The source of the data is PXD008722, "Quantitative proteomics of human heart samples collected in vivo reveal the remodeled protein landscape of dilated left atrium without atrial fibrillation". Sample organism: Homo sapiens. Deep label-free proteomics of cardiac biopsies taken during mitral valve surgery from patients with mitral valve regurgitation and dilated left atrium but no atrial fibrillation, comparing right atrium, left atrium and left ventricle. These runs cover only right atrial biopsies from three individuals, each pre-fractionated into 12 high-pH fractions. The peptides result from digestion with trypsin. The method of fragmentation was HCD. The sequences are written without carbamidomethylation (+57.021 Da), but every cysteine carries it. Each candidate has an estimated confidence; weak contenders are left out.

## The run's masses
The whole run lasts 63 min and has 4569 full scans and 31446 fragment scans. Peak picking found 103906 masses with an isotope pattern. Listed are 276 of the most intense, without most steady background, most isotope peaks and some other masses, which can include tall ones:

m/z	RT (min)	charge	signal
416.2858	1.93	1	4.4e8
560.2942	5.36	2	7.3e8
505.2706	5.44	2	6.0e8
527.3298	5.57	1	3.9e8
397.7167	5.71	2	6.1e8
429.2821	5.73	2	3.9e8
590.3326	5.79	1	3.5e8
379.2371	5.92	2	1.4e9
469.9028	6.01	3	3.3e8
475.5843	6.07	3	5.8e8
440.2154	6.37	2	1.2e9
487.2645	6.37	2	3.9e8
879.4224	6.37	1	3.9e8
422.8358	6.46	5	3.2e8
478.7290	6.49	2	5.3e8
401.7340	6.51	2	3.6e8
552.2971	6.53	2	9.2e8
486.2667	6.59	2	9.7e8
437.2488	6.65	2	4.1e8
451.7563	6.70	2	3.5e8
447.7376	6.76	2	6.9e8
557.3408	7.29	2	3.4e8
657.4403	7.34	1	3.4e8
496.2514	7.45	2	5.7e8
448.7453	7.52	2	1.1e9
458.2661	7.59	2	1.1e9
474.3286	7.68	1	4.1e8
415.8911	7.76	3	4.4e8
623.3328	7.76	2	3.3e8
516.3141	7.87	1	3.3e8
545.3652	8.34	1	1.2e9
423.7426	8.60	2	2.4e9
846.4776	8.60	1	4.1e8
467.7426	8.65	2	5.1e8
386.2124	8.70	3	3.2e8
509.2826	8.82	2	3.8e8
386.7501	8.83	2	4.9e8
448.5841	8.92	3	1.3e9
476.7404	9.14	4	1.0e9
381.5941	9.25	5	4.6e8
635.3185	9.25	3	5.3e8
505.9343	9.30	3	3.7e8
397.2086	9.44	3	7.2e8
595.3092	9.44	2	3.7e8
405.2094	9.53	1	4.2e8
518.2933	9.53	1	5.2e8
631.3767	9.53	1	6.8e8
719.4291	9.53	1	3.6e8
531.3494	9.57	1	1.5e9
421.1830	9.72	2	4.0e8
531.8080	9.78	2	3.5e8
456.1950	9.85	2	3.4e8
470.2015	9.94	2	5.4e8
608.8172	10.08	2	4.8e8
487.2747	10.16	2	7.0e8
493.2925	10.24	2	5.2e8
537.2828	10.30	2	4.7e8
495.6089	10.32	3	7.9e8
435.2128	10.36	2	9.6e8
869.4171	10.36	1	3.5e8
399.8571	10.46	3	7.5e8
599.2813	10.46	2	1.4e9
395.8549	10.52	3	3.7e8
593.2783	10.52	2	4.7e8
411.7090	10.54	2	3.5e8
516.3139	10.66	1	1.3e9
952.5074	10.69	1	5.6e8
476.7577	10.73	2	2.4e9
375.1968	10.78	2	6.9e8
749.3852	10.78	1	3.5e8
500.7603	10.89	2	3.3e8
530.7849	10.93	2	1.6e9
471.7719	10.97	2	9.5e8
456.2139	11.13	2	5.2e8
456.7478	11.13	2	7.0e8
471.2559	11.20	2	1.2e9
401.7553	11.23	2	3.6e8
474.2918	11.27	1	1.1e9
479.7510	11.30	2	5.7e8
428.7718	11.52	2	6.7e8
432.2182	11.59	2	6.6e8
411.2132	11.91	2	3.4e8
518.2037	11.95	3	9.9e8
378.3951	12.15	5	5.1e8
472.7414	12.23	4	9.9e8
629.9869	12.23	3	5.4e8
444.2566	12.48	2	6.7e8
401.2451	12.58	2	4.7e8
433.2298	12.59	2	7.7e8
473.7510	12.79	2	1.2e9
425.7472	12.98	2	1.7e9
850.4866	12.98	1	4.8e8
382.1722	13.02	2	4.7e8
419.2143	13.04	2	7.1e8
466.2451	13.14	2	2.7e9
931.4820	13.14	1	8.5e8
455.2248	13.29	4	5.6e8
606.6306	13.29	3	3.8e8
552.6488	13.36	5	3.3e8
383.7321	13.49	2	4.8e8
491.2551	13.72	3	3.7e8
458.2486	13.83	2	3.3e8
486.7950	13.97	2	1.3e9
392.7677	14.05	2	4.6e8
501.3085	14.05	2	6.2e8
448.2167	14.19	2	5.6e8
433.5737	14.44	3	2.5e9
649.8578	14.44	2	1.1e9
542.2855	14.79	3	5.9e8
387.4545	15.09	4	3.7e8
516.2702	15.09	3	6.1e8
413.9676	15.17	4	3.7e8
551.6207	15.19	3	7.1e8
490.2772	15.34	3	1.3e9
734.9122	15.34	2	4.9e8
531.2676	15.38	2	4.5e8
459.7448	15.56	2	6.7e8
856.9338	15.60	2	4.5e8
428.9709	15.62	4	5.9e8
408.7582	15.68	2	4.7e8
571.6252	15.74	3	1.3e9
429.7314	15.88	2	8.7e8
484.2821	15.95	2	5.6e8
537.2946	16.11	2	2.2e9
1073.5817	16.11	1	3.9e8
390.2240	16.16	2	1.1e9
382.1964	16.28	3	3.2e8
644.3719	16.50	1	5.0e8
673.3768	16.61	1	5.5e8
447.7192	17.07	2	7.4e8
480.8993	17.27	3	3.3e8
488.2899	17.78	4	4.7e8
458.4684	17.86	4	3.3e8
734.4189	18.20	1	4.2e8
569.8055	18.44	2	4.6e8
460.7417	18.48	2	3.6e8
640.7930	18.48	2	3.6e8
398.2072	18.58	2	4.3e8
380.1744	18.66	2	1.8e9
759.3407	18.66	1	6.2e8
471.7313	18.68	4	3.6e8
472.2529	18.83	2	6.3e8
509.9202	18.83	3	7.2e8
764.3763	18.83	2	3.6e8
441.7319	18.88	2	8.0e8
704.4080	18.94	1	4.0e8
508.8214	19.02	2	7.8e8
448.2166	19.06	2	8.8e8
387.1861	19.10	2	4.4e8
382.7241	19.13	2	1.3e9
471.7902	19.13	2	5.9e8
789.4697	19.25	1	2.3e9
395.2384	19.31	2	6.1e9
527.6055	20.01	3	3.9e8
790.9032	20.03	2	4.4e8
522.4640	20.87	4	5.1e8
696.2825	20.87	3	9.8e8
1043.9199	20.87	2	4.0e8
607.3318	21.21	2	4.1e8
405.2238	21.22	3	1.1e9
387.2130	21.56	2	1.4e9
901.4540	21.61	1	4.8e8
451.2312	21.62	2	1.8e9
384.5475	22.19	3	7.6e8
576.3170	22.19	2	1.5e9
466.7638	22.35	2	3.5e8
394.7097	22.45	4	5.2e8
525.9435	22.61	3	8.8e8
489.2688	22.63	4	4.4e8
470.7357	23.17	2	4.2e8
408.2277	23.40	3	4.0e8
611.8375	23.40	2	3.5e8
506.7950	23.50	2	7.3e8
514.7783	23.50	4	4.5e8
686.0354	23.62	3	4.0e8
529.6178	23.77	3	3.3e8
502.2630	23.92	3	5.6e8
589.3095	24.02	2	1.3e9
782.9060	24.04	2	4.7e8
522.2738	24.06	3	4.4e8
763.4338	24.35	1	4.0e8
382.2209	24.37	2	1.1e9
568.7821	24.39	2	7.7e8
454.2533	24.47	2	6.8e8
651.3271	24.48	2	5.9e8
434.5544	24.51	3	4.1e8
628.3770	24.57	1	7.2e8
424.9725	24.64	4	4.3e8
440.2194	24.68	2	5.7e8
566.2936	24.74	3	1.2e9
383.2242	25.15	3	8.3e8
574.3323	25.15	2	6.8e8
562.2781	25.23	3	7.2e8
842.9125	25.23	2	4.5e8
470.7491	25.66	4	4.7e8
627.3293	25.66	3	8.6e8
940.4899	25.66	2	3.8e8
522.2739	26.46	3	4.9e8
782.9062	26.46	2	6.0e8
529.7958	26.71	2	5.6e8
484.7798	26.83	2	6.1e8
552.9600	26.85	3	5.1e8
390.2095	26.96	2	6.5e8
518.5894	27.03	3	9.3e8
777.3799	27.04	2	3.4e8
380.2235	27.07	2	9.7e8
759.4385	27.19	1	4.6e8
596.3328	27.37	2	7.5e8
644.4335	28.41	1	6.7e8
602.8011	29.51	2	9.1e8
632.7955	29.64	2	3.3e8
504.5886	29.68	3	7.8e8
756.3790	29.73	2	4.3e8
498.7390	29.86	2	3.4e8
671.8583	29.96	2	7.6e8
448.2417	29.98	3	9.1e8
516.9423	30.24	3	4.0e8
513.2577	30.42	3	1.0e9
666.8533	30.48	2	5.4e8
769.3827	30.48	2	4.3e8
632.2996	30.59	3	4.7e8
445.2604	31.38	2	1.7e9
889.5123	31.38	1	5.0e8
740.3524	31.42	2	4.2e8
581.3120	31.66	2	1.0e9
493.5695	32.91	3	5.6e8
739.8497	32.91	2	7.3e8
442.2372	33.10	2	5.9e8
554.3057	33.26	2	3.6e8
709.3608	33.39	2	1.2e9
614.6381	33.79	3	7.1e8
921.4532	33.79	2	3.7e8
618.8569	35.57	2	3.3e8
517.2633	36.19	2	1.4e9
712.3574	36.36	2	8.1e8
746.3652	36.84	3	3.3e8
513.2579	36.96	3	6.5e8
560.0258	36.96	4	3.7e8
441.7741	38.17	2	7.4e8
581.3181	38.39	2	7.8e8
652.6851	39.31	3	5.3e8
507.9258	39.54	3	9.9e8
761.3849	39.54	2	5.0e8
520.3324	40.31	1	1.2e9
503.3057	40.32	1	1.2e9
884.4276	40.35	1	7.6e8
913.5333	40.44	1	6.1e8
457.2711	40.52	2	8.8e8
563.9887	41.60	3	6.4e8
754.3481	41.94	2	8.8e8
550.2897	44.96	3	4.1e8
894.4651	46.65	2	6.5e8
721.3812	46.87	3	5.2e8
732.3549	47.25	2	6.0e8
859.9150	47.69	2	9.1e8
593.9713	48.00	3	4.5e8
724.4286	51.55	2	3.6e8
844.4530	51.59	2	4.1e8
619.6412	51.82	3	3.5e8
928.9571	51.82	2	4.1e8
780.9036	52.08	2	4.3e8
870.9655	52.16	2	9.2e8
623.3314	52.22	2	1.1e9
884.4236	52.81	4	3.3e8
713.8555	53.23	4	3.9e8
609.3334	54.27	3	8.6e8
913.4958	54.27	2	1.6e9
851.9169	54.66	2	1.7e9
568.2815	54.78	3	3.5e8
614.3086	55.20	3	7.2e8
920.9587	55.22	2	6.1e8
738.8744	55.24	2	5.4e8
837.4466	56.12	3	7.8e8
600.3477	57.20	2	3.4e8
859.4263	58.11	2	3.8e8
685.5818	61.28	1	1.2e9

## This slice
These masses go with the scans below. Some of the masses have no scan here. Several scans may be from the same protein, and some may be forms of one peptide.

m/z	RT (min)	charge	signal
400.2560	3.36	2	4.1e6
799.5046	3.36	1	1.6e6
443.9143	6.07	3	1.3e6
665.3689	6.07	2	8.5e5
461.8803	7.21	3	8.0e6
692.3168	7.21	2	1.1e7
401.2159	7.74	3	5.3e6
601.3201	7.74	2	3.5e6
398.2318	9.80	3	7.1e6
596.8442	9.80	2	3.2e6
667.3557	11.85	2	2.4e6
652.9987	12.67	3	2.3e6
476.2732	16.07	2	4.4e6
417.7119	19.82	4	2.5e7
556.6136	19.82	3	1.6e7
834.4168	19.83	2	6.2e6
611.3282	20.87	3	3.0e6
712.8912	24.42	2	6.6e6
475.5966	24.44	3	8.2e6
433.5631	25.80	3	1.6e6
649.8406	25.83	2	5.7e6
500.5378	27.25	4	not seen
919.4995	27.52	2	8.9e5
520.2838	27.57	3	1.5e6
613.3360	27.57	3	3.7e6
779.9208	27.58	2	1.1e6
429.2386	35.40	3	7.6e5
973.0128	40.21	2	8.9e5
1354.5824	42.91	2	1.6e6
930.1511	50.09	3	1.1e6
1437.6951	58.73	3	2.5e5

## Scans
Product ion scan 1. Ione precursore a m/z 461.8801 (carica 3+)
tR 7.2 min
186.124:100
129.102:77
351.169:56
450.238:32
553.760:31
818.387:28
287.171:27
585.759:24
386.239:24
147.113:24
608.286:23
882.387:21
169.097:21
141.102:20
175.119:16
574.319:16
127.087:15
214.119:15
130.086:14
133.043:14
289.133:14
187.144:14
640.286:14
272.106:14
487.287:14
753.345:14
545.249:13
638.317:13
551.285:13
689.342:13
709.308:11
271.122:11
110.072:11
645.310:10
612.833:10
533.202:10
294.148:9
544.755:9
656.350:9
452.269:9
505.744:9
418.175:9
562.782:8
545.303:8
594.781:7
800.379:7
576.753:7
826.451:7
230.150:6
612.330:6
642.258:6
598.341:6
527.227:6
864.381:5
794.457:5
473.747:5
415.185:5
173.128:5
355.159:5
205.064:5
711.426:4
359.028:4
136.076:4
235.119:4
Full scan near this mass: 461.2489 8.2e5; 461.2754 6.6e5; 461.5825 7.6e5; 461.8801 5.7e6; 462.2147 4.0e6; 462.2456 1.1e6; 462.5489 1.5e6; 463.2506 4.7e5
Fragment annotation:
ion	m/z
y1-H2O	129.102
y1-NH3	130.086
imm. C(cam)	133.043
y1	147.113
a2	186.124
b2	214.119
y2-CH4SO	230.150
y3-CH4SO	287.171
y2	294.148
y3	351.169
y4-CH4SO	386.239
int. CKE	418.175
y4	450.238
y9-CH4SO^2+	473.747
y5-CH4SO	487.287
y9^2+	505.744
int. CKEN(deam)	533.202
y5	551.285
y10-CH4SO^2+	553.760
y6-CH4SO	574.319
y10-H2O^2+	576.753
y10^2+	585.759
y6	638.317
y7-CH4SO	689.342
y7	753.345
y8-CH4SO	818.387
y8-H2O	864.381
y8	882.387
Best hit: NVCKEN(deam)STVGM(ox)K (99%)

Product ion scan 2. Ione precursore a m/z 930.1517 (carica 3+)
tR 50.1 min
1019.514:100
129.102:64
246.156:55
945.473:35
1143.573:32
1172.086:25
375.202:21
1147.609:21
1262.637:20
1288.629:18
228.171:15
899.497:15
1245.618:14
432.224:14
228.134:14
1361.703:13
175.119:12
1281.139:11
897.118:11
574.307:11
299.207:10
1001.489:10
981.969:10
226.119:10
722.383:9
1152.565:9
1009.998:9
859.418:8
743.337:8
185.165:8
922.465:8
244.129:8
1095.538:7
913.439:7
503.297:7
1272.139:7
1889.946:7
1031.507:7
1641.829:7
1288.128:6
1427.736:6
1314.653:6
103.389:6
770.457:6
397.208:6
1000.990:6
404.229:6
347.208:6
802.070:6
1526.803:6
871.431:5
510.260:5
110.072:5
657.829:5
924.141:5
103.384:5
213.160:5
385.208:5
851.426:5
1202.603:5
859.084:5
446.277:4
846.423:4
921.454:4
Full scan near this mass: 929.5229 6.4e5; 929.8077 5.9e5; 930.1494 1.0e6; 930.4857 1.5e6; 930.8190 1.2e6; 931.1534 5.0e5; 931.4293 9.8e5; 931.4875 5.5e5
Fragment annotation:
ion	m/z
y1	175.119
int. IV-CO	185.165
int. IV	213.160
b2	228.171
int. DK	244.129
y2	246.156
b3	299.207
int. KAF	347.208
int. PGLE	397.208
int. KAFG	404.229
b4	446.277
b5	503.297
y9^2+	510.260
y10^2+	574.307
b13^2+	657.829
y6	722.383
b8	770.457
y15^2+	846.423
y7	851.426
b9	899.497
y8	922.465
p-H2O^3+	924.141
y17^2+	945.473
y18-H2O^2+	1000.990
y18-H2O^2+ 13C	1001.489
y18^2+	1009.998
y9	1019.514
y21^2+	1143.573
y10	1147.609
y22^2+	1172.086
y23^2+	1245.618
y11	1262.637
b24^2+	1272.139
y24^2+	1281.139
b13	1314.653
y12	1361.703
b14	1427.736
b15	1526.803
b16	1641.829
y17	1889.946
Best hit: VKAFGPGLEPTGCIVDKPAEFTIDAR (99%)

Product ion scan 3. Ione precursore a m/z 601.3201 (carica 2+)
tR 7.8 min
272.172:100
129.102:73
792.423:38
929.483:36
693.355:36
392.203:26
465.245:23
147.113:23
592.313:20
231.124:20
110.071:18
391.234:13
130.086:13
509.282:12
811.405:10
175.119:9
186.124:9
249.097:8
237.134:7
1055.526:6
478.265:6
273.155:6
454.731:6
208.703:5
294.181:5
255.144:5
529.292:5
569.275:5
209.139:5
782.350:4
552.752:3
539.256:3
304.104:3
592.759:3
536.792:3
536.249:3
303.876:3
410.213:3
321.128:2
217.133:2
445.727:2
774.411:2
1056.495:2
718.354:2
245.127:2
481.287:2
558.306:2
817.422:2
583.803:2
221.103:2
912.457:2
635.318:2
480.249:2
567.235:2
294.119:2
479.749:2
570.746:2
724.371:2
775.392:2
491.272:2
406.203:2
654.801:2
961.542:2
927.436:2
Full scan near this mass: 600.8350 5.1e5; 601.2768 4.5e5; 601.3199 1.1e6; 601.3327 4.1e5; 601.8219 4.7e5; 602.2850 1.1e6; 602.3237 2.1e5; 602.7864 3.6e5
Fragment annotation:
ion	m/z
imm. H	110.071
y1-H2O	129.102
y1-NH3	130.086
y1	147.113
int. GK	186.124
int. HV-CO	209.139
int. PF-CO	217.133
int. HV	237.134
int. PF	245.127
b5^2+	255.144
b3	273.155
y2	294.181
y3	391.234
b4-H2O	392.203
b8^2+	406.203
b4	410.213
b9-H2O^2+	445.727
b9^2+	454.731
y8^2+	465.245
y4	478.265
a5	481.287
b5-H2O	491.272
b5	509.282
y9^2+	529.292
y5	592.313
y6	693.355
b7	724.371
y7-H2O	774.411
y7-NH3	775.392
y7	792.423
b8	811.405
y8-NH3	912.457
y8	929.483
b10	1055.526
Best hit: SGKHVTNSPFK (99%)

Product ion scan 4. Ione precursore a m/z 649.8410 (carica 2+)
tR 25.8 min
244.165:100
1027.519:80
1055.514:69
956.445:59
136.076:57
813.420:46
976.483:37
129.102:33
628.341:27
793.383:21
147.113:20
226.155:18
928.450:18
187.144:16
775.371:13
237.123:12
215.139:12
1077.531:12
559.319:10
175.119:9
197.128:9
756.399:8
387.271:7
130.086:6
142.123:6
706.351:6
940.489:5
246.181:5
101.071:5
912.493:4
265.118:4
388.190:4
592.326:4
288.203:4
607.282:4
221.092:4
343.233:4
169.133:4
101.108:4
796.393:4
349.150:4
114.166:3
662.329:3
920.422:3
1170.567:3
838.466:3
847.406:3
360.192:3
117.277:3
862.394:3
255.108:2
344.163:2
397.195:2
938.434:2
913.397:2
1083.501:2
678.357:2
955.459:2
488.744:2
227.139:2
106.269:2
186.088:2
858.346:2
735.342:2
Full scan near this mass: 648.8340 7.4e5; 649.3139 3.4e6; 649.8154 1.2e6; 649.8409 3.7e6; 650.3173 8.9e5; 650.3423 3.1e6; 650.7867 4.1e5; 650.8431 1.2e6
Fragment annotation:
ion	m/z
imm. K	101.108
y1-H2O	129.102
y1-NH3	130.086
imm. Y	136.076
y1	147.113
int. VP-CO	169.133
int. VP	197.128
y2-H2O	226.155
y2-NH3	227.139
int. TY-CO	237.123
y2	244.165
b2-NH3	255.108
int. TY	265.118
y3	343.233
int. YVP	360.192
b7-H2O^2+	388.190
b7^2+	397.195
y10^2+	592.326
b5	607.282
a6	678.357
b6	706.351
b7-H2O	775.371
b7	793.383
a8	928.450
b8-H2O	938.434
b8	956.445
a9	1027.519
b9	1055.514
Best hit: DRTYAVSYVPK (99%)

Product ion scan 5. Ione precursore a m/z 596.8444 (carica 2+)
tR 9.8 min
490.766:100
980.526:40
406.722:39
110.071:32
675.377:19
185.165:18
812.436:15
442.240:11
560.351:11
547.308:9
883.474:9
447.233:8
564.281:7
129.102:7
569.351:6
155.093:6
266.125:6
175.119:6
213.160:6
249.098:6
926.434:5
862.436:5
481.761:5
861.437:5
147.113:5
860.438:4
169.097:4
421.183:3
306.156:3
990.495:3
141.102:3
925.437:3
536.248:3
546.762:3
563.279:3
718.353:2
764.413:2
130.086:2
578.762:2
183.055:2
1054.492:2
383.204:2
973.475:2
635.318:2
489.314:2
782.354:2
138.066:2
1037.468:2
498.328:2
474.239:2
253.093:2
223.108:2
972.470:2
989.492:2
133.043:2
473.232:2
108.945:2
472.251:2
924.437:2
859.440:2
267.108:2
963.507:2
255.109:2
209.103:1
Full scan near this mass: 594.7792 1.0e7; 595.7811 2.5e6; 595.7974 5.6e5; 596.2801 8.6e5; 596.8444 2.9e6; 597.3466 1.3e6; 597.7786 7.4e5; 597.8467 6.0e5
Fragment annotation:
ion	m/z
imm. H	110.071
int. PA-CO	141.102
int. PA	169.097
y1	175.119
a2	185.165
int. AH	209.103
b2	213.160
int. HD	253.093
int. PAH	306.156
y7^2+	406.722
int. PAHD	421.183
y8^2+	442.240
y9-H2O^2+	481.761
y4	489.314
y9^2+	490.766
y10^2+	547.308
y5	560.351
y6	675.377
y7	812.436
y8	883.474
y9-NH3	963.507
y9	980.526
Best hit: VLPAHDASKVR (99%)

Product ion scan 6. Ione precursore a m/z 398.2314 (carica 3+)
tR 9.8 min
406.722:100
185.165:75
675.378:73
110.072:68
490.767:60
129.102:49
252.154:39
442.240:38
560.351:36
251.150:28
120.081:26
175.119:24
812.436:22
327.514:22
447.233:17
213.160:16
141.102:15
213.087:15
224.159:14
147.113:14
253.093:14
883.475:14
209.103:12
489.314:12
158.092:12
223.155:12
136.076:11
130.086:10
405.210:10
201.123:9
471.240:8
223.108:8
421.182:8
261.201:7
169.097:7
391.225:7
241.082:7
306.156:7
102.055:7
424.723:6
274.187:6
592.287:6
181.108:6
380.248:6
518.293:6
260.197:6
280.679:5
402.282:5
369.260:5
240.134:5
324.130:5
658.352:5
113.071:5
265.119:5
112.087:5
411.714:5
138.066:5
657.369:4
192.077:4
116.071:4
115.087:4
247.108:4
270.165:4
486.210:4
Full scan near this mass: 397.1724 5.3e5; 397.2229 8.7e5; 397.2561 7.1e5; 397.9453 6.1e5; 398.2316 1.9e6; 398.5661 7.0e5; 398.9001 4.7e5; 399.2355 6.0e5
The same neutral mass as scan 5, in a different charge state and at about the same time. The peaks in common include that scan's y4, y5, y6, y7, y7^2+, y8, y8^2+ and y9^2+.
Fragment annotation:
ion	m/z
imm. H	110.072
imm. R-NH3	112.087
int. PA-CO	141.102
y1-NH3	158.092
int. PA	169.097
y1	175.119
int. AH-CO	181.108
a2	185.165
int. AH	209.103
b2	213.160
int. HD	253.093
y2	274.187
y5^2+	280.679
int. PAH	306.156
int. AHD	324.130
y9^3+	327.514
y3	402.282
y7^2+	406.722
int. PAHD	421.182
y8^2+	442.240
y4	489.314
y9^2+	490.767
y5	560.351
y6-H2O	657.369
y6-NH3	658.352
y6	675.378
y7	812.436
y8	883.475
Best hit: VLPAHDASKVR (99%)

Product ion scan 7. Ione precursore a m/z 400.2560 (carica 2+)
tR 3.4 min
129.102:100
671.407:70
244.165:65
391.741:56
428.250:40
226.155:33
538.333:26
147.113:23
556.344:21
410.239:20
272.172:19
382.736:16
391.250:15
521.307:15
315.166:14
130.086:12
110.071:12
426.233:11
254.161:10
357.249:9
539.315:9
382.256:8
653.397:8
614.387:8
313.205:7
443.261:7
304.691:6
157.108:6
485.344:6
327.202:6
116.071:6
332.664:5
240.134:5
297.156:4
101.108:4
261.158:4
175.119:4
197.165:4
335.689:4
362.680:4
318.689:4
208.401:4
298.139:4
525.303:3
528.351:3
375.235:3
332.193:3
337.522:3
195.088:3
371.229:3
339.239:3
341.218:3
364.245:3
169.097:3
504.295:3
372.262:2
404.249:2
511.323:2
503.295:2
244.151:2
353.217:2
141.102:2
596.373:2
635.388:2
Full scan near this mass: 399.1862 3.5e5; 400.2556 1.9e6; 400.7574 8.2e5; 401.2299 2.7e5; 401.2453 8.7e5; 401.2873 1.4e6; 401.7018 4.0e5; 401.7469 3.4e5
Fragment annotation:
ion	m/z
a1	101.108
y1-H2O	129.102
y1-NH3	130.086
y1	147.113
b2-NH3	169.097
y2-H2O	226.155
y2	244.165
b3-H2O	297.156
b3-NH3	298.139
b3	315.166
b6-NH3^2+	318.689
b6^2+	327.202
y3-H2O	339.239
int. EKL-H2O	353.217
y3	357.249
int. EKL	371.229
p-H2O^2+	391.250
p-NH3^2+	391.741
b4-NH3	426.233
int. GEKL	428.250
b4	443.261
y4	485.344
a5	528.351
b5-H2O	538.333
b5-NH3	539.315
b5	556.344
y5-H2O	596.373
y5	614.387
b6-H2O	635.388
b6	653.397
y6	671.407
Best hit: KGEKLPK (99%)

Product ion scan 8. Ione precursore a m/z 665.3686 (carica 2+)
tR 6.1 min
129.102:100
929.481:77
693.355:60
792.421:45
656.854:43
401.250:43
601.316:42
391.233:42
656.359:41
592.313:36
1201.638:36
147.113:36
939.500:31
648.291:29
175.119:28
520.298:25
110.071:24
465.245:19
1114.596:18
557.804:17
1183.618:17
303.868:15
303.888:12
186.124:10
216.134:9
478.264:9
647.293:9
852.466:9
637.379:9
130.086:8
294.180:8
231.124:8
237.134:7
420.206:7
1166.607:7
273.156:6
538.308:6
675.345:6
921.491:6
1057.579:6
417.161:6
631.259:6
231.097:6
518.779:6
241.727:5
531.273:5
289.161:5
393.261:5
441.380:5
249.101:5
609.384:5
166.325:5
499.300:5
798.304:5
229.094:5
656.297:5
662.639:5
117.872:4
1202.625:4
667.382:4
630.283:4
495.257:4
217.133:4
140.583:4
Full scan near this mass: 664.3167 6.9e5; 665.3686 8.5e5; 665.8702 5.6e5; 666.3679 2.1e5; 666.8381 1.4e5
Relative to scan 3, this peptide measures about 128.10 Da heavier. Recurring here: that scan's y2, y3, y4, y5, y6, y7, y8 and y8^2+. Shifted by that mass: scan 3's b3 to 401.250 (b4 here), b4 to 538.308 (b5 here), b5 to 637.379 (b6 here), b7 to 852.466 (b8 here), b8 to 939.500 (b9 here).
Fragment annotation:
ion	m/z
imm. H	110.071
y1-H2O	129.102
y1-NH3	130.086
y1	147.113
int. GK	186.124
b2	216.134
int. HV	237.134
b3	273.156
y2	294.180
y3	391.233
b4	401.250
y8^2+	465.245
y4	478.264
b10^2+	518.779
b5-H2O	520.298
b5	538.308
y10^2+	557.804
y5	592.313
y11^2+	601.316
a6	609.384
b6	637.379
p-H2O^2+	656.359
p-NH3^2+	656.854
y6-H2O	675.345
y6	693.355
y7	792.421
b8	852.466
b9-H2O	921.491
y8	929.481
b9	939.500
y9	1057.579
y10	1114.596
b11	1183.618
y11	1201.638
Best hit: KSGKHVTNSPFK (99%)

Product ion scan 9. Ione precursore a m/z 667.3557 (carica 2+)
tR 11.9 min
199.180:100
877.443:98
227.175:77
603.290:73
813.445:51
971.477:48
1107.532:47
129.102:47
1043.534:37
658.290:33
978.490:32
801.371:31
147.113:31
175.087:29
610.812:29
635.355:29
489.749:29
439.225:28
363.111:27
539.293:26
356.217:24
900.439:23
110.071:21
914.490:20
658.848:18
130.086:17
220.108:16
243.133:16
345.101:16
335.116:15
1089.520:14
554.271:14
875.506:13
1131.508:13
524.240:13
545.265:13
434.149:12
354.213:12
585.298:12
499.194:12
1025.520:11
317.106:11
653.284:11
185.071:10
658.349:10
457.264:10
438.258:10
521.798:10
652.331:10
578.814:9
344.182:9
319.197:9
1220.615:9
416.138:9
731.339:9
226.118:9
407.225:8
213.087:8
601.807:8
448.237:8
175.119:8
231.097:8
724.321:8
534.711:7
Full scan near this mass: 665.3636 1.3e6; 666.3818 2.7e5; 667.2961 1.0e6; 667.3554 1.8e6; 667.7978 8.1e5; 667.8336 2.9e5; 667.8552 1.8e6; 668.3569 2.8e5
Fragment annotation:
ion	m/z
y1-H2O	129.102
y1-NH3	130.086
y1	147.113
a2	199.180
int. ET-H2O	213.087
int. PQ	226.118
b2	227.175
int. ET	231.097
int. LE	243.133
int. LET	344.182
int. PQK	354.213
b3	356.217
y7-CH4SO^2+	407.225
y7^2+	439.225
b4	457.264
y8^2+	489.749
y4	524.240
y9-H2O^2+	545.265
y9^2+	554.271
y10-CH4SO^2+	578.814
b10-H2O^2+	585.298
y10-H2O^2+	601.807
y10^2+	610.812
p-CH4SO^2+	635.355
y5	652.331
p-H2O^2+	658.349
int. PQKM(ox)TE	731.339
y7-CH4SO	813.445
y7	877.443
y8-CH4SO	914.490
y8	978.490
y9-CH4SO	1043.534
y9-H2O	1089.520
y9	1107.532
y10	1220.615
Best hit: ILETPQKM(ox)TEK (99%)

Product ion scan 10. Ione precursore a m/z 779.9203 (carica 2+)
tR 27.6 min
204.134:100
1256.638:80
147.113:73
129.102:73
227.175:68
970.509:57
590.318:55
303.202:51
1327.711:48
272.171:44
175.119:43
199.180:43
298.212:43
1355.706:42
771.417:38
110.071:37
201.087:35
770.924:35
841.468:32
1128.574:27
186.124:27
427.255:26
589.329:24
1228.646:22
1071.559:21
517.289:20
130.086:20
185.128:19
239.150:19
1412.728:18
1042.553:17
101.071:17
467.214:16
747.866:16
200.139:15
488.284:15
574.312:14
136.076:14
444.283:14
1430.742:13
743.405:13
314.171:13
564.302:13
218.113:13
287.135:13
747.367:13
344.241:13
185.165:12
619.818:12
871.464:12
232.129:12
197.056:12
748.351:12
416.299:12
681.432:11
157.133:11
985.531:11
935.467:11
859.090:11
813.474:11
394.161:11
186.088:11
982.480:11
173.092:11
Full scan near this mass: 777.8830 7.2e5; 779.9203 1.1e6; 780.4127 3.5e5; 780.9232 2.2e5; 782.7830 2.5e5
Fragment annotation:
ion	m/z
imm. Q	101.071
y1-H2O	129.102
y1-NH3	130.086
y1	147.113
int. GQ	186.088
y2-H2O	186.124
y2	204.134
b2-NH3	239.150
int. TGQ	287.135
y3	303.202
y5	488.284
b4	517.289
b5	574.312
y6	589.329
b12-H2O^2+	619.818
a8	813.474
b8	841.468
b9	970.509
y10	985.531
y11	1042.553
b10	1071.559
b11	1128.574
a12	1228.646
b12	1256.638
a13	1327.711
b13	1355.706
b14	1412.728
Best hit: VRAW(kyn)GPGLETGQVGK (85%); or none of these (15%)

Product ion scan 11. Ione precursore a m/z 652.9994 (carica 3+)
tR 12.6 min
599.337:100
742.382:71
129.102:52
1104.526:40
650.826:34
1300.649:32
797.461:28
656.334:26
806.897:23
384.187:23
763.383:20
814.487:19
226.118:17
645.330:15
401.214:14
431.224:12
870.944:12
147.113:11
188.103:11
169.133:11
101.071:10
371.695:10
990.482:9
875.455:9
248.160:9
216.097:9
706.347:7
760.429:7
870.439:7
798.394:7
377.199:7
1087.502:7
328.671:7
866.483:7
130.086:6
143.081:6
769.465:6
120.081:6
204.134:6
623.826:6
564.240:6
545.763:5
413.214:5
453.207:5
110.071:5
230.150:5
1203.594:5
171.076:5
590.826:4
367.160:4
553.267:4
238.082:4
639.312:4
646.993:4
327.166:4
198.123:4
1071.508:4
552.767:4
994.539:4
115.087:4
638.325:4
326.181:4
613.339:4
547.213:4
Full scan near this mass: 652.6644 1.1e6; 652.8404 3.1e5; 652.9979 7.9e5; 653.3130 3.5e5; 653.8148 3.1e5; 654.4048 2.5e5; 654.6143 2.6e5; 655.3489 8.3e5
Fragment annotation:
ion	m/z
imm. Q	101.071
y1-H2O	129.102
y1-NH3	130.086
y1	147.113
a2	188.103
int. PQ-CO	198.123
b2	216.097
int. PQ	226.118
y2-H2O	230.150
y2	248.160
b3-H2O	326.181
b3-NH3	327.166
b6^2+	328.671
y3	377.199
b4-H2O	413.214
b4	431.224
y9^2+	552.767
y9^2+ 13C	553.267
b6-H2O	638.325
b6-NH3	639.312
p-NH3^3+	646.993
y11^2+	650.826
b6	656.334
y12-NH3^2+	706.347
y6	760.429
y13^2+	763.383
y14^2+	806.897
y15^2+	870.944
y7	875.455
y8	990.482
y9-NH3	1087.502
y9	1104.526
y10	1203.594
y11	1300.649
Best hit: NTKSPQPVNDDNIRETK as its M+1 isotope (99%)

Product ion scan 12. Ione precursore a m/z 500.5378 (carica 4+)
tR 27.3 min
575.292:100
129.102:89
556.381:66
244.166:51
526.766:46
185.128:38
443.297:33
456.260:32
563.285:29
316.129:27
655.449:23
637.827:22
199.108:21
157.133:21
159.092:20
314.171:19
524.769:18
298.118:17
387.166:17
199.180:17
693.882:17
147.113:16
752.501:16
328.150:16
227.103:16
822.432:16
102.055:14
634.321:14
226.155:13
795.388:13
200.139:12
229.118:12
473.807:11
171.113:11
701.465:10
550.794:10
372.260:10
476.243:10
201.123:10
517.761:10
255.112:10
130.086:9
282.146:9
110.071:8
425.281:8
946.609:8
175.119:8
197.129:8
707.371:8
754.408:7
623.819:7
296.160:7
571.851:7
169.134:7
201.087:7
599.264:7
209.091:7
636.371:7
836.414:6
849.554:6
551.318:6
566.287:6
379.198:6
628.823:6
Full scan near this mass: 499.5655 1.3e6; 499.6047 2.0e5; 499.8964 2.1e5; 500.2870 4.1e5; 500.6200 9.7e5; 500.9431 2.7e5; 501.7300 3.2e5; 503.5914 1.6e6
Fragment annotation:
ion	m/z
imm. E	102.055
y1-H2O	129.102
y1-NH3	130.086
y1	147.113
int. LA-CO	157.133
int. PV-CO	169.134
a2	171.113
int. LA	185.128
int. PV	197.129
b2	199.108
int. AK	200.139
int. PE-H2O	209.091
y2-H2O	226.155
int. PE	227.103
y2	244.166
b3	328.150
y3	372.260
y8^2+	425.281
y4	443.297
y9^2+	473.807
b10-H2O^2+	517.761
b10^2+	526.766
int. PVKEP	551.318
y5	556.381
b11-H2O^2+	566.287
b11^2+	575.292
b6	599.264
b12^2+	623.819
y6	655.449
y7	752.501
b8	795.388
y8	849.554
y9	946.609
Best hit: TPEPSSPVKEPPPVLAKPK as its M+1 isotope (99%)

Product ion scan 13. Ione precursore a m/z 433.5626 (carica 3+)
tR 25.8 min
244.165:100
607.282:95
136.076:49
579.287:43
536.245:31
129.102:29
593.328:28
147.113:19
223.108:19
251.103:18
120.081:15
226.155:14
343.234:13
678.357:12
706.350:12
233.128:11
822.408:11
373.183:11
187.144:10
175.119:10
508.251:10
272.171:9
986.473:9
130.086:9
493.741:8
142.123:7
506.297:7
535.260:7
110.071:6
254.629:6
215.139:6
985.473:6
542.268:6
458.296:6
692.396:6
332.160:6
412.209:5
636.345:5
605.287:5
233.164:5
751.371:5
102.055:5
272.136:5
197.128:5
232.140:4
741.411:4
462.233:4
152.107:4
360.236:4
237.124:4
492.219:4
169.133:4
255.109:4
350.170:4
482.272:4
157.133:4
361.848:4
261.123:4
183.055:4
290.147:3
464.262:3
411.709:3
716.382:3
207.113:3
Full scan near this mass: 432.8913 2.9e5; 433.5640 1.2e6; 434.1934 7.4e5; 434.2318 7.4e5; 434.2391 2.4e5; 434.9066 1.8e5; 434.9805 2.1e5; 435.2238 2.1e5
The same neutral mass as scan 4, in a different charge state and at about the same time. Shared peaks include scan 4's b5, b6, y1, y2 and y3.
Fragment annotation:
ion	m/z
y1-H2O	129.102
y1-NH3	130.086
imm. Y	136.076
y1	147.113
int. VP-CO	169.133
int. VP	197.128
int. SY-CO	223.108
y2-H2O	226.155
y2	244.165
int. SY	251.103
b2-NH3	255.109
b2	272.136
int. VSY-H2O	332.160
y3	343.234
int. VSY	350.170
b3	373.183
y4	506.297
a4	508.251
b4	536.245
a5	579.287
y5	593.328
b5	607.282
a6	678.357
y6	692.396
b6	706.350
Best hit: DRTYAVSYVPK (99%)

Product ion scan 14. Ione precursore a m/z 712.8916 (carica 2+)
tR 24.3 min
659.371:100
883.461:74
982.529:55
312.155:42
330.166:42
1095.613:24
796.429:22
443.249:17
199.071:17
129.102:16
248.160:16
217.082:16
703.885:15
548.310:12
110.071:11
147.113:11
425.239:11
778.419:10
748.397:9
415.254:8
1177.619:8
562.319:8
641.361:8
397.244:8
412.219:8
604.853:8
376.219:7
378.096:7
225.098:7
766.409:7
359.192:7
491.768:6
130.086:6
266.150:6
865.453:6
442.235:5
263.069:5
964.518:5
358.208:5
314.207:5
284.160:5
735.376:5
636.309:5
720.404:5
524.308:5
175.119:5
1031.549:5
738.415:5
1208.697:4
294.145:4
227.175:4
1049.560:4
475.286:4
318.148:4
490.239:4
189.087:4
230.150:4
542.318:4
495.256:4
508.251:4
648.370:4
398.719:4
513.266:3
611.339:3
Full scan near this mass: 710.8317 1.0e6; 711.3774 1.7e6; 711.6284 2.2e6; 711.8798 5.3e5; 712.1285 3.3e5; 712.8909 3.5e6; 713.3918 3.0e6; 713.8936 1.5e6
Fragment annotation:
ion	m/z
imm. H	110.071
y1-H2O	129.102
y1-NH3	130.086
y1	147.113
a2	189.087
b2-H2O	199.071
b2	217.082
int. SH	225.098
int. LL	227.175
y2-H2O	230.150
y2	248.160
int. PSV-H2O	266.150
int. PSV	284.160
b3-H2O	312.155
int. SLL	314.207
b3	330.166
y3-H2O	358.208
y3-NH3	359.192
y3	376.219
y7^2+	398.719
int. PSVQ	412.219
a4	415.254
b4-H2O	425.239
y8^2+	442.235
b4	443.249
y4	475.286
y9^2+	491.768
int. PSVQT	513.266
b5-H2O	524.308
b5	542.318
y10^2+	548.310
y5	562.319
y11^2+	604.853
b6-H2O	611.339
y6-H2O	641.361
y12^2+	648.370
y6	659.371
p-H2O^2+	703.885
a7	738.415
b7-H2O	748.397
b7	766.409
y7-H2O	778.419
y7	796.429
y8-H2O	865.453
y8	883.461
y9-H2O	964.518
y9	982.529
b10-H2O	1031.549
b10	1049.560
y10	1095.613
b11	1177.619
y11	1208.697
Best hit: ESLLVSHPSVQTK (99%)

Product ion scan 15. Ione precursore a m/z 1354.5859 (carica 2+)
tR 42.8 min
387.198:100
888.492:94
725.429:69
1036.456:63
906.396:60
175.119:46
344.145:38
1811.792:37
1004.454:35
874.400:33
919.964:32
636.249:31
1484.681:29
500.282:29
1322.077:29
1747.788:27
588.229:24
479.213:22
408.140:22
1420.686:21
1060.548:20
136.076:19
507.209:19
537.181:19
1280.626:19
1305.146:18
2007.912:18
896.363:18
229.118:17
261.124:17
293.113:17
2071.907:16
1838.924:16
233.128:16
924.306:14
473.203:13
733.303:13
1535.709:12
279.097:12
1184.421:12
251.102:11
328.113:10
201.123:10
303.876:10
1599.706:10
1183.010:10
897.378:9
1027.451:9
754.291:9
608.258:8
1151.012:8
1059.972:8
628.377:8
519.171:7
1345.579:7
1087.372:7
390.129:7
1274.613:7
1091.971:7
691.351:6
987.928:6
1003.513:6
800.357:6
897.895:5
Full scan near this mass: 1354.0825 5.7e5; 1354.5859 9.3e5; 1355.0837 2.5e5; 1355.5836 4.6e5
Fragment annotation: none
Best hit: no confident match

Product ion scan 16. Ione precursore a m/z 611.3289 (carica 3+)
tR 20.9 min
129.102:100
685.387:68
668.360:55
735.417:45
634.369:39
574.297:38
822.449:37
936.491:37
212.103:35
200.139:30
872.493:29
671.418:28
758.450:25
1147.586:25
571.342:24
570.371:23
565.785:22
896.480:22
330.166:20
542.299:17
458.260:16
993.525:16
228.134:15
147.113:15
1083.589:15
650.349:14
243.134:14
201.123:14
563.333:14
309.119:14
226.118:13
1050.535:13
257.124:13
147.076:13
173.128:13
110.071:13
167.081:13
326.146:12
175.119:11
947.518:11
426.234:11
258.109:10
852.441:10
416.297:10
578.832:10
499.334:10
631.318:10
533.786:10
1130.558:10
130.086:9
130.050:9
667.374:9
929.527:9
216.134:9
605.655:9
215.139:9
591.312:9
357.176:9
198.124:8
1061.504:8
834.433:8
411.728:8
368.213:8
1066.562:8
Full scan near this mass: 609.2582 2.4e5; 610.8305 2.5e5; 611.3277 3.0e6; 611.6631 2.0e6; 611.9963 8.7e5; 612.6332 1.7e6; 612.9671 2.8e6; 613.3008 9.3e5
Fragment annotation:
ion	m/z
y1-H2O	129.102
y1-NH3	130.086
y1	147.113
int. SL-CO	173.128
b2-H2O	198.124
y3-NH3^2+	200.139
int. SL	201.123
int. NP	212.103
int. LE-CO	215.139
b2	216.134
int. LN	228.134
int. LE	243.134
int. NPN	326.146
int. SLE	330.166
int. ELN	357.176
y6^2+	368.213
y7^2+	411.728
y3	416.297
b4	458.260
y4-CH4SO	499.334
y10-CH4SO^2+	542.299
y4	563.333
y10-NH3^2+	565.785
y5-CH4SO	570.371
b5	571.342
y10^2+	574.297
p-NH3^3+	605.655
y11^2+	631.318
y5	634.369
b6-H2O	667.374
b6-NH3	668.360
y6-CH4SO	671.418
b6	685.387
y6	735.417
y7-CH4SO	758.450
y7	822.449
b15-H2O^2+	834.433
y15^2+	852.441
y8-CH4SO	872.493
b8	896.480
y8	936.491
y9	1050.535
y10-CH4SO	1083.589
y10-NH3	1130.558
y10	1147.586
Best hit: KSLELNPNNSTAM(ox)LRK (99%)

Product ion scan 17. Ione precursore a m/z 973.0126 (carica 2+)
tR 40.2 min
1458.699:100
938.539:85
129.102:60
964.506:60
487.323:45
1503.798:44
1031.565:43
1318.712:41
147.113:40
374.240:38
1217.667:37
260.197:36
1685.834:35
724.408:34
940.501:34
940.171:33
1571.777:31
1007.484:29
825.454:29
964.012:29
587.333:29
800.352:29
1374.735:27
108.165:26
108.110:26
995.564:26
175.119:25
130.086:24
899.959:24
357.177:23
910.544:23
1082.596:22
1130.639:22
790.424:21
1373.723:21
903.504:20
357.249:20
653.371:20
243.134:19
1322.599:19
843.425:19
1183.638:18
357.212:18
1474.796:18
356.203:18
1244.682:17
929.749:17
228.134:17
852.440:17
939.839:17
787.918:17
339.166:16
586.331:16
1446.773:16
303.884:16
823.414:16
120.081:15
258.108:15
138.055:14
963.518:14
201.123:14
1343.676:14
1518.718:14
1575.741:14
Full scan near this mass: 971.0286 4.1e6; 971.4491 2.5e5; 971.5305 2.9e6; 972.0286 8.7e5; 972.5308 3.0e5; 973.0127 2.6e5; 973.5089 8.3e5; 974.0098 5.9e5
Fragment annotation:
ion	m/z
y1-H2O	129.102
y1-NH3	130.086
y1	147.113
int. SI	201.123
int. LN	228.134
y2	260.197
b3	356.203
y3-NH3	357.212
y3	374.240
y4	487.323
b6	653.371
b7	724.408
b8	825.454
b16^2+	843.425
b17^2+	899.959
a9	910.544
b9	938.539
p-H2O^2+	964.012
p-NH3^2+	964.506
b10	995.564
y9	1007.484
b11	1082.596
b12	1183.638
b13	1343.676
b14	1458.699
b15	1571.777
b16	1685.834
Best hit: RQAPSIATIGSTCDLNLK (99%)

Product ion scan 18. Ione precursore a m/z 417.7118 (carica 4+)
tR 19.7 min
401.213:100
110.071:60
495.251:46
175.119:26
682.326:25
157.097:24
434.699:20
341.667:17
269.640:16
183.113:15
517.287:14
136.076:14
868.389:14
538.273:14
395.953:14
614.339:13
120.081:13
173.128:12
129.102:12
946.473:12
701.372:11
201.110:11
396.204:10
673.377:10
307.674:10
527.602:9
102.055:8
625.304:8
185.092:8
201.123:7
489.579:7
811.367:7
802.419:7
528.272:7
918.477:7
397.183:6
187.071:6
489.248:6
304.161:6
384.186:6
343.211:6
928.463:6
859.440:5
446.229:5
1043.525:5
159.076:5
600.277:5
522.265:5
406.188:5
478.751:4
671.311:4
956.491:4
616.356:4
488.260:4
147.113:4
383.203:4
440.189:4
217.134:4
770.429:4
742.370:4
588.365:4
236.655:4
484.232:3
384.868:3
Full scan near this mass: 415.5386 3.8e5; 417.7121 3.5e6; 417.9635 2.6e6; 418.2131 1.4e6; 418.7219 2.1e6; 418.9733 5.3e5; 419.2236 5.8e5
Fragment annotation:
ion	m/z
imm. E	102.055
imm. H	110.071
imm. F	120.081
a2	157.097
int. GE-CO	159.076
y1	175.119
b2	185.092
int. GE	187.071
y3^2+	201.110
y4^2+	269.640
y2	304.161
y6^2+	341.667
y3-H2O	383.203
y3-NH3	384.186
y14^4+	395.953
y14^4+ 13C	396.204
y7-H2O^2+	397.183
y3	401.213
y7^2+	406.188
y8^2+	434.699
y12^3+	446.229
y9^2+	484.232
b4	488.260
y13^3+	495.251
int. FRVN	517.287
b10^2+	522.265
y14^3+	527.602
y4	538.273
int. PFRVN	614.339
y5	625.304
a6	673.377
y6	682.326
b6	701.372
y13^2+	742.370
y7	811.367
y8	868.389
b10	1043.525
Best hit: SPFRVNVGEGSHPER (99%)

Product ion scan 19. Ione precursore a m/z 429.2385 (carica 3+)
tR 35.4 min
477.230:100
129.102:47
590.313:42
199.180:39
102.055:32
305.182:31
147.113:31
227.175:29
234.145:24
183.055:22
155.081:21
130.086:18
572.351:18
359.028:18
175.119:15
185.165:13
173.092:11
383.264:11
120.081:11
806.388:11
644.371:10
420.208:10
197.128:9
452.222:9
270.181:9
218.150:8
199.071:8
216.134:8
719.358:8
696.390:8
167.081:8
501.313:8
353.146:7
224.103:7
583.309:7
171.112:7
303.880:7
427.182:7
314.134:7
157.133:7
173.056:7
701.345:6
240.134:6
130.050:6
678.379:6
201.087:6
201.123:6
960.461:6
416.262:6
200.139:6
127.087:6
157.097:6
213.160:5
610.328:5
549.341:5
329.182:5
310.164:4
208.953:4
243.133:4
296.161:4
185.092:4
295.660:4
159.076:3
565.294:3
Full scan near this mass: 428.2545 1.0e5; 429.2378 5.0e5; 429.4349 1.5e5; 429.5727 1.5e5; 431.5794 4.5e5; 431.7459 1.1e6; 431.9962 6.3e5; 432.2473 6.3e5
Fragment annotation:
ion	m/z
imm. E	102.055
int. GP-CO	127.087
y1-H2O	129.102
y1-NH3	130.086
y1	147.113
int. GP	155.081
int. VG	157.097
int. AS	159.076
int. PS-H2O	167.081
int. IG	171.112
int. GD	173.056
int. PS	185.092
int. LV-CO	185.165
a2	199.180
int. LV	213.160
y2-H2O	216.134
b2	227.175
y2	234.145
int. EI	243.133
int. LVG	270.181
y6^2+	295.660
y3	305.182
int. PSE	314.134
b4	383.264
y4	420.208
y9^2+	452.222
y5	477.230
b6-H2O	549.341
y6	590.313
b7-H2O	678.379
b7	696.390
y7-H2O	701.345
y7	719.358
y8	806.388
y10	960.461
Best hit: ILVGPSEIGDASK (99%)

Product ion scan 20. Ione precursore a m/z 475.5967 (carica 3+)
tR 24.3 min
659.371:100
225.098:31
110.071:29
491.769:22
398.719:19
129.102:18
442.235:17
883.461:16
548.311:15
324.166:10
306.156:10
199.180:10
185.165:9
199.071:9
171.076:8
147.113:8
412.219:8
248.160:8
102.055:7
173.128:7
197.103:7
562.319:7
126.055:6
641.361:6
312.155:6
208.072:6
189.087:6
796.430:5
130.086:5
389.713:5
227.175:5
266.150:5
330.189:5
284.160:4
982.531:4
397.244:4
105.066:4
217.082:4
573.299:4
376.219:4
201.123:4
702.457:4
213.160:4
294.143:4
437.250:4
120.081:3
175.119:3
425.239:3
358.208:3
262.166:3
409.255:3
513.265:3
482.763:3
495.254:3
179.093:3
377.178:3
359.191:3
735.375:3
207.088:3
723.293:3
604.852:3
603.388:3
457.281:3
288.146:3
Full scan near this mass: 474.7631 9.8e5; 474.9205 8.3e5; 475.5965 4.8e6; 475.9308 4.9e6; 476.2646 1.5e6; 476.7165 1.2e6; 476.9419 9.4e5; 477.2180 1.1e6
The same neutral mass as scan 14, in a different charge state and at about the same time. Recurring here: that scan's y7, y7^2+, y8, y8^2+, y9, y9^2+, y10^2+ and y11^2+.
Fragment annotation:
ion	m/z
a1	102.055
imm. H	110.071
y1-H2O	129.102
y1-NH3	130.086
y1	147.113
int. SL-CO	173.128
int. LV-CO	185.165
a2	189.087
int. SH-CO	197.103
b2-H2O	199.071
int. LL-CO	199.180
int. SL	201.123
int. SH-H2O	207.088
int. LV	213.160
b2	217.082
int. SH	225.098
int. LL	227.175
y2	248.160
int. PSV-H2O	266.150
int. PSV	284.160
int. VSH-H2O	306.156
b3-H2O	312.155
int. VSH	324.166
y6^2+	330.189
y3-H2O	358.208
y3-NH3	359.191
y3	376.219
y7-H2O^2+	389.713
y7^2+	398.719
int. PSVQ	412.219
b4-H2O	425.239
int. LVSH	437.250
y8^2+	442.235
y4-H2O	457.281
y9-H2O^2+	482.763
y9^2+	491.769
int. PSVQT	513.265
y10^2+	548.311
y5	562.319
y11^2+	604.852
y6-H2O	641.361
y6	659.371
y7	796.430
y8	883.461
y9	982.531
Best hit: ESLLVSHPSVQTK (99%)

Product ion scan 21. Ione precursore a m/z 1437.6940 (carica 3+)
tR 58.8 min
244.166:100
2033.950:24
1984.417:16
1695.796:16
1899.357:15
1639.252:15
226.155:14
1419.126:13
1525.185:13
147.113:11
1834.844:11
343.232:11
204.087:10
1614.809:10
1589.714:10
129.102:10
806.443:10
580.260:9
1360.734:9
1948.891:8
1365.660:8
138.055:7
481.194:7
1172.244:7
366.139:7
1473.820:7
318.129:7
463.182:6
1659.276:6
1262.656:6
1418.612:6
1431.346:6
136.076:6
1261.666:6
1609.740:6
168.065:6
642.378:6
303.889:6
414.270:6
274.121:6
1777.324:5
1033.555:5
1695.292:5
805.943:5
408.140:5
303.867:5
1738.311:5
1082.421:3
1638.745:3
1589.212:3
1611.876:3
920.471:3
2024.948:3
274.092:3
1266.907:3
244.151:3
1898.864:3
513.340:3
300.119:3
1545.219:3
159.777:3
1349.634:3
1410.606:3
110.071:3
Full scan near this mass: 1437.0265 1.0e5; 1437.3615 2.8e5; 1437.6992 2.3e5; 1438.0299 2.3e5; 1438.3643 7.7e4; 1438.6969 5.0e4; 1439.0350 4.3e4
Fragment annotation:
ion	m/z
imm. H	110.071
y1-H2O	129.102
imm. Y	136.076
y1	147.113
y2-H2O	226.155
y2	244.166
b3-H2O	300.119
b3	318.129
y3	343.232
int. YDE	408.140
y4	414.270
b4-H2O	463.182
b4	481.194
y5	513.340
b5	580.260
y6	642.378
y14^2+	805.943
y14^2+ 13C	806.443
y8	920.471
y9	1033.555
b10	1082.421
y11	1261.666
y12	1360.734
b25-NH3^2+	1410.606
b25^2+	1419.126
p-H2O^3+	1431.346
y13	1473.820
b27^2+	1525.185
b28^2+	1589.714
y28^2+	1614.809
b29^2+	1639.252
b30^2+	1695.796
b31^2+	1777.324
b32^2+	1834.844
b33^2+	1899.357
b34^2+	1948.891
b35^2+	1984.417
b36-H2O^2+	2024.948
b36^2+	2033.950
Best hit: TDTYVTDNGDGTYRVQ(deam)YTAYEEGVHLVEVLYDEVAVPK as its M+1 isotope (70%); or TDTYVTDN(deam)GDGTYRVQYTAYEEGVHLVEVLYDEVAVPK as its M+1 isotope (10%); or TDTYVTDNGDGTYRVQYTAYEEGVHLVEVLYDEVAVPK as its M+2 isotope (5%)
Either deamidation, or the instrument picked a heavier isotope.

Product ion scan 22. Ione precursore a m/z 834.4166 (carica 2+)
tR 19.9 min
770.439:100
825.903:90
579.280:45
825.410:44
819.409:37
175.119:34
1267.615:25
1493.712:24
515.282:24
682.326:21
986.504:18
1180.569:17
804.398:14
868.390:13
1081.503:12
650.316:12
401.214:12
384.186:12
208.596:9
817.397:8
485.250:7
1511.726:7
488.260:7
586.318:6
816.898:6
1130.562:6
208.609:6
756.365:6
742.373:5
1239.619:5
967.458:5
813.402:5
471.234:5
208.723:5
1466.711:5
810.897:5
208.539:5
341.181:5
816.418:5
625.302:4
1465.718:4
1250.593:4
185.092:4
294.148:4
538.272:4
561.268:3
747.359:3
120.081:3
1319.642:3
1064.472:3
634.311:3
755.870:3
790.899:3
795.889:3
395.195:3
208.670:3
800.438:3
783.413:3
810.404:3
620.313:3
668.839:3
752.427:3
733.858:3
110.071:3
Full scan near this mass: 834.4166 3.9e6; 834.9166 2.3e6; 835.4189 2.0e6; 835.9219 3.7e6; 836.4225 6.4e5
Same neutral mass as scan 18, in a different charge state and at about the same time. Recurring here: that scan's b4, y1, y3, y4, y5, y6, y8 and y13^2+.
Fragment annotation:
ion	m/z
imm. H	110.071
imm. F	120.081
y1	175.119
b2	185.092
y3-NH3	384.186
y3	401.214
b4-NH3	471.234
b4	488.260
y4	538.272
y5	625.302
b12^2+	634.311
y12^2+	668.839
y6	682.326
y13-NH3^2+	733.858
y13^2+	742.373
b14^2+	747.359
b7-NH3	783.413
y14^2+	790.899
b7	800.438
p-H2O^2+	825.410
p-NH3^2+	825.903
y8	868.390
y9	967.458
b9	986.504
y10-NH3	1064.472
y10	1081.503
b11	1130.562
y11	1180.569
a12	1239.619
b12-NH3	1250.593
b12	1267.615
y12-NH3	1319.642
y13-H2O	1465.718
y13-NH3	1466.711
b14	1493.712
Best hit: SPFRVNVGEGSHPER (99%)

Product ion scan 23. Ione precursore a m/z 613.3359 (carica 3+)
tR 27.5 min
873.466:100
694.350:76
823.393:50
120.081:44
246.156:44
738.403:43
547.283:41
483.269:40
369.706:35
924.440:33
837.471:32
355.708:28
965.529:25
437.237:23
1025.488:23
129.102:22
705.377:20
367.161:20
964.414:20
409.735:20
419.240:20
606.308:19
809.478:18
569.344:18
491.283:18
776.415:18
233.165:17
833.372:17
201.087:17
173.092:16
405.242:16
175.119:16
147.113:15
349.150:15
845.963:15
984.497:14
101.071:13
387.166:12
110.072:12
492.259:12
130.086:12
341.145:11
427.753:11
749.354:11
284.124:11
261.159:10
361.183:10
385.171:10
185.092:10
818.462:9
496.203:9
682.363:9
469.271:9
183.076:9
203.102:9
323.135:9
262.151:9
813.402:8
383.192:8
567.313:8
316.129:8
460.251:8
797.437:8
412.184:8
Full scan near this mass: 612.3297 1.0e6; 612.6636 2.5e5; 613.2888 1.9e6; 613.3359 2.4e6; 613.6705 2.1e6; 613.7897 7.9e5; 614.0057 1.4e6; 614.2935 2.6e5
Fragment annotation:
ion	m/z
imm. Q	101.071
imm. H	110.072
imm. F	120.081
y1-H2O	129.102
y1-NH3	130.086
y1	147.113
b6^2+	369.706
int. PAVD	383.192
b7^2+	419.240
y9^2+	437.237
b8^2+	483.269
y5	491.283
y10-H2O^2+	492.259
b10^2+	567.313
y6	606.308
y7	705.377
b6	738.403
y8	776.415
y15^2+	797.437
a7	809.478
b7	837.471
y16^2+	845.963
y9	873.466
b8	965.529
y10-NH3	984.497
Best hit: FPTRVHVQPAVDTSGVK (99%)
Likely co-fragmented peptide: EATTEFSVDAR (2+), giving y1 175.119, b2 201.087, y2 246.156, y3 361.183, y4 460.251, y5 547.283, y6 694.350, y7 823.393, y8 924.440, y9 1025.488

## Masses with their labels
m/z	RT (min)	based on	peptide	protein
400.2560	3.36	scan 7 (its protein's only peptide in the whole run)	KGEKLPK	HMGN4 (rests on one peptide)
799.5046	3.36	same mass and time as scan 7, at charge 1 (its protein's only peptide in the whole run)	KGEKLPK	HMGN4 (rests on one peptide)
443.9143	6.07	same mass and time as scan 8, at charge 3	KSGKHVTNSPFK	FLNC
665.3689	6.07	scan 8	KSGKHVTNSPFK	FLNC
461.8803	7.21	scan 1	NVCKEN(deam)STVGM(ox)K	ADPRHL1
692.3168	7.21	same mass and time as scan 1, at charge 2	NVCKEN(deam)STVGM(ox)K	ADPRHL1
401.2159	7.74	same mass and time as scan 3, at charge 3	SGKHVTNSPFK	FLNC
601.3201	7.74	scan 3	SGKHVTNSPFK	FLNC
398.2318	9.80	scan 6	VLPAHDASKVR	FLNC
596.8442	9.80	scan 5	VLPAHDASKVR	FLNC
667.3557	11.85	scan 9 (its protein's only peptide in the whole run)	ILETPQKM(ox)TEK	MAP4 (or a close relative) (rests on one peptide)
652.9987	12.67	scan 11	NTKSPQPVNDDNIRETK as its M+1 isotope	MYPN
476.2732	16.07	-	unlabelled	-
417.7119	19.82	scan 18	SPFRVNVGEGSHPER	FLNC
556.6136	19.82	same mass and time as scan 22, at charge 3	SPFRVNVGEGSHPER	FLNC
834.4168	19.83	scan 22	SPFRVNVGEGSHPER	FLNC
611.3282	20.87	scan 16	KSLELNPNNSTAM(ox)LRK	SUGT1
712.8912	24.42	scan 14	ESLLVSHPSVQTK	MYPN
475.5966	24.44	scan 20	ESLLVSHPSVQTK	MYPN
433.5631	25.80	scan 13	DRTYAVSYVPK	FLNC
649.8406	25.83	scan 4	DRTYAVSYVPK	FLNC
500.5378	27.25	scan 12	TPEPSSPVKEPPPVLAKPK as its M+1 isotope	MYPN
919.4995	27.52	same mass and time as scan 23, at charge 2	FPTRVHVQPAVDTSGVK	FLNC
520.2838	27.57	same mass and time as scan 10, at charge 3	VRAW(kyn)GPGLETGQVGK	FLNC
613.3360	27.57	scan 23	FPTRVHVQPAVDTSGVK	FLNC
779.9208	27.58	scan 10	VRAW(kyn)GPGLETGQVGK	FLNC
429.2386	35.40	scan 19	ILVGPSEIGDASK	FLNC
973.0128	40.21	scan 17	RQAPSIATIGSTCDLNLK	FLNC
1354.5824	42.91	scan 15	unlabelled	-
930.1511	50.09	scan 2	VKAFGPGLEPTGCIVDKPAEFTIDAR	FLNC
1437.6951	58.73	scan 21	TDTYVTDNGDGTYRVQ(deam)YTAYEEGVHLVEVLYDEVAVPK as its M+1 isotope (uncertain)	FLNC

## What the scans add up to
- Scans 2, 3, 4, 5, 6, 8, 10, 13, 17, 18, 19, 21, 22 and 23: 11 peptides of Filamin-C (FLNC, Q14315). These scans cover residues 333-343, 574-588, 670-695, 752-766, 1238-1254, 1300-1337, 1533-1543, 2019-2043 and 2142-2159 of its 2725 residues.
- Scans 11, 12, 14 and 20: 3 peptides of Myopalladin (MYPN, Q86TC9). These scans cover residues 639-657, 761-773 and 864-880 of its 1320 residues.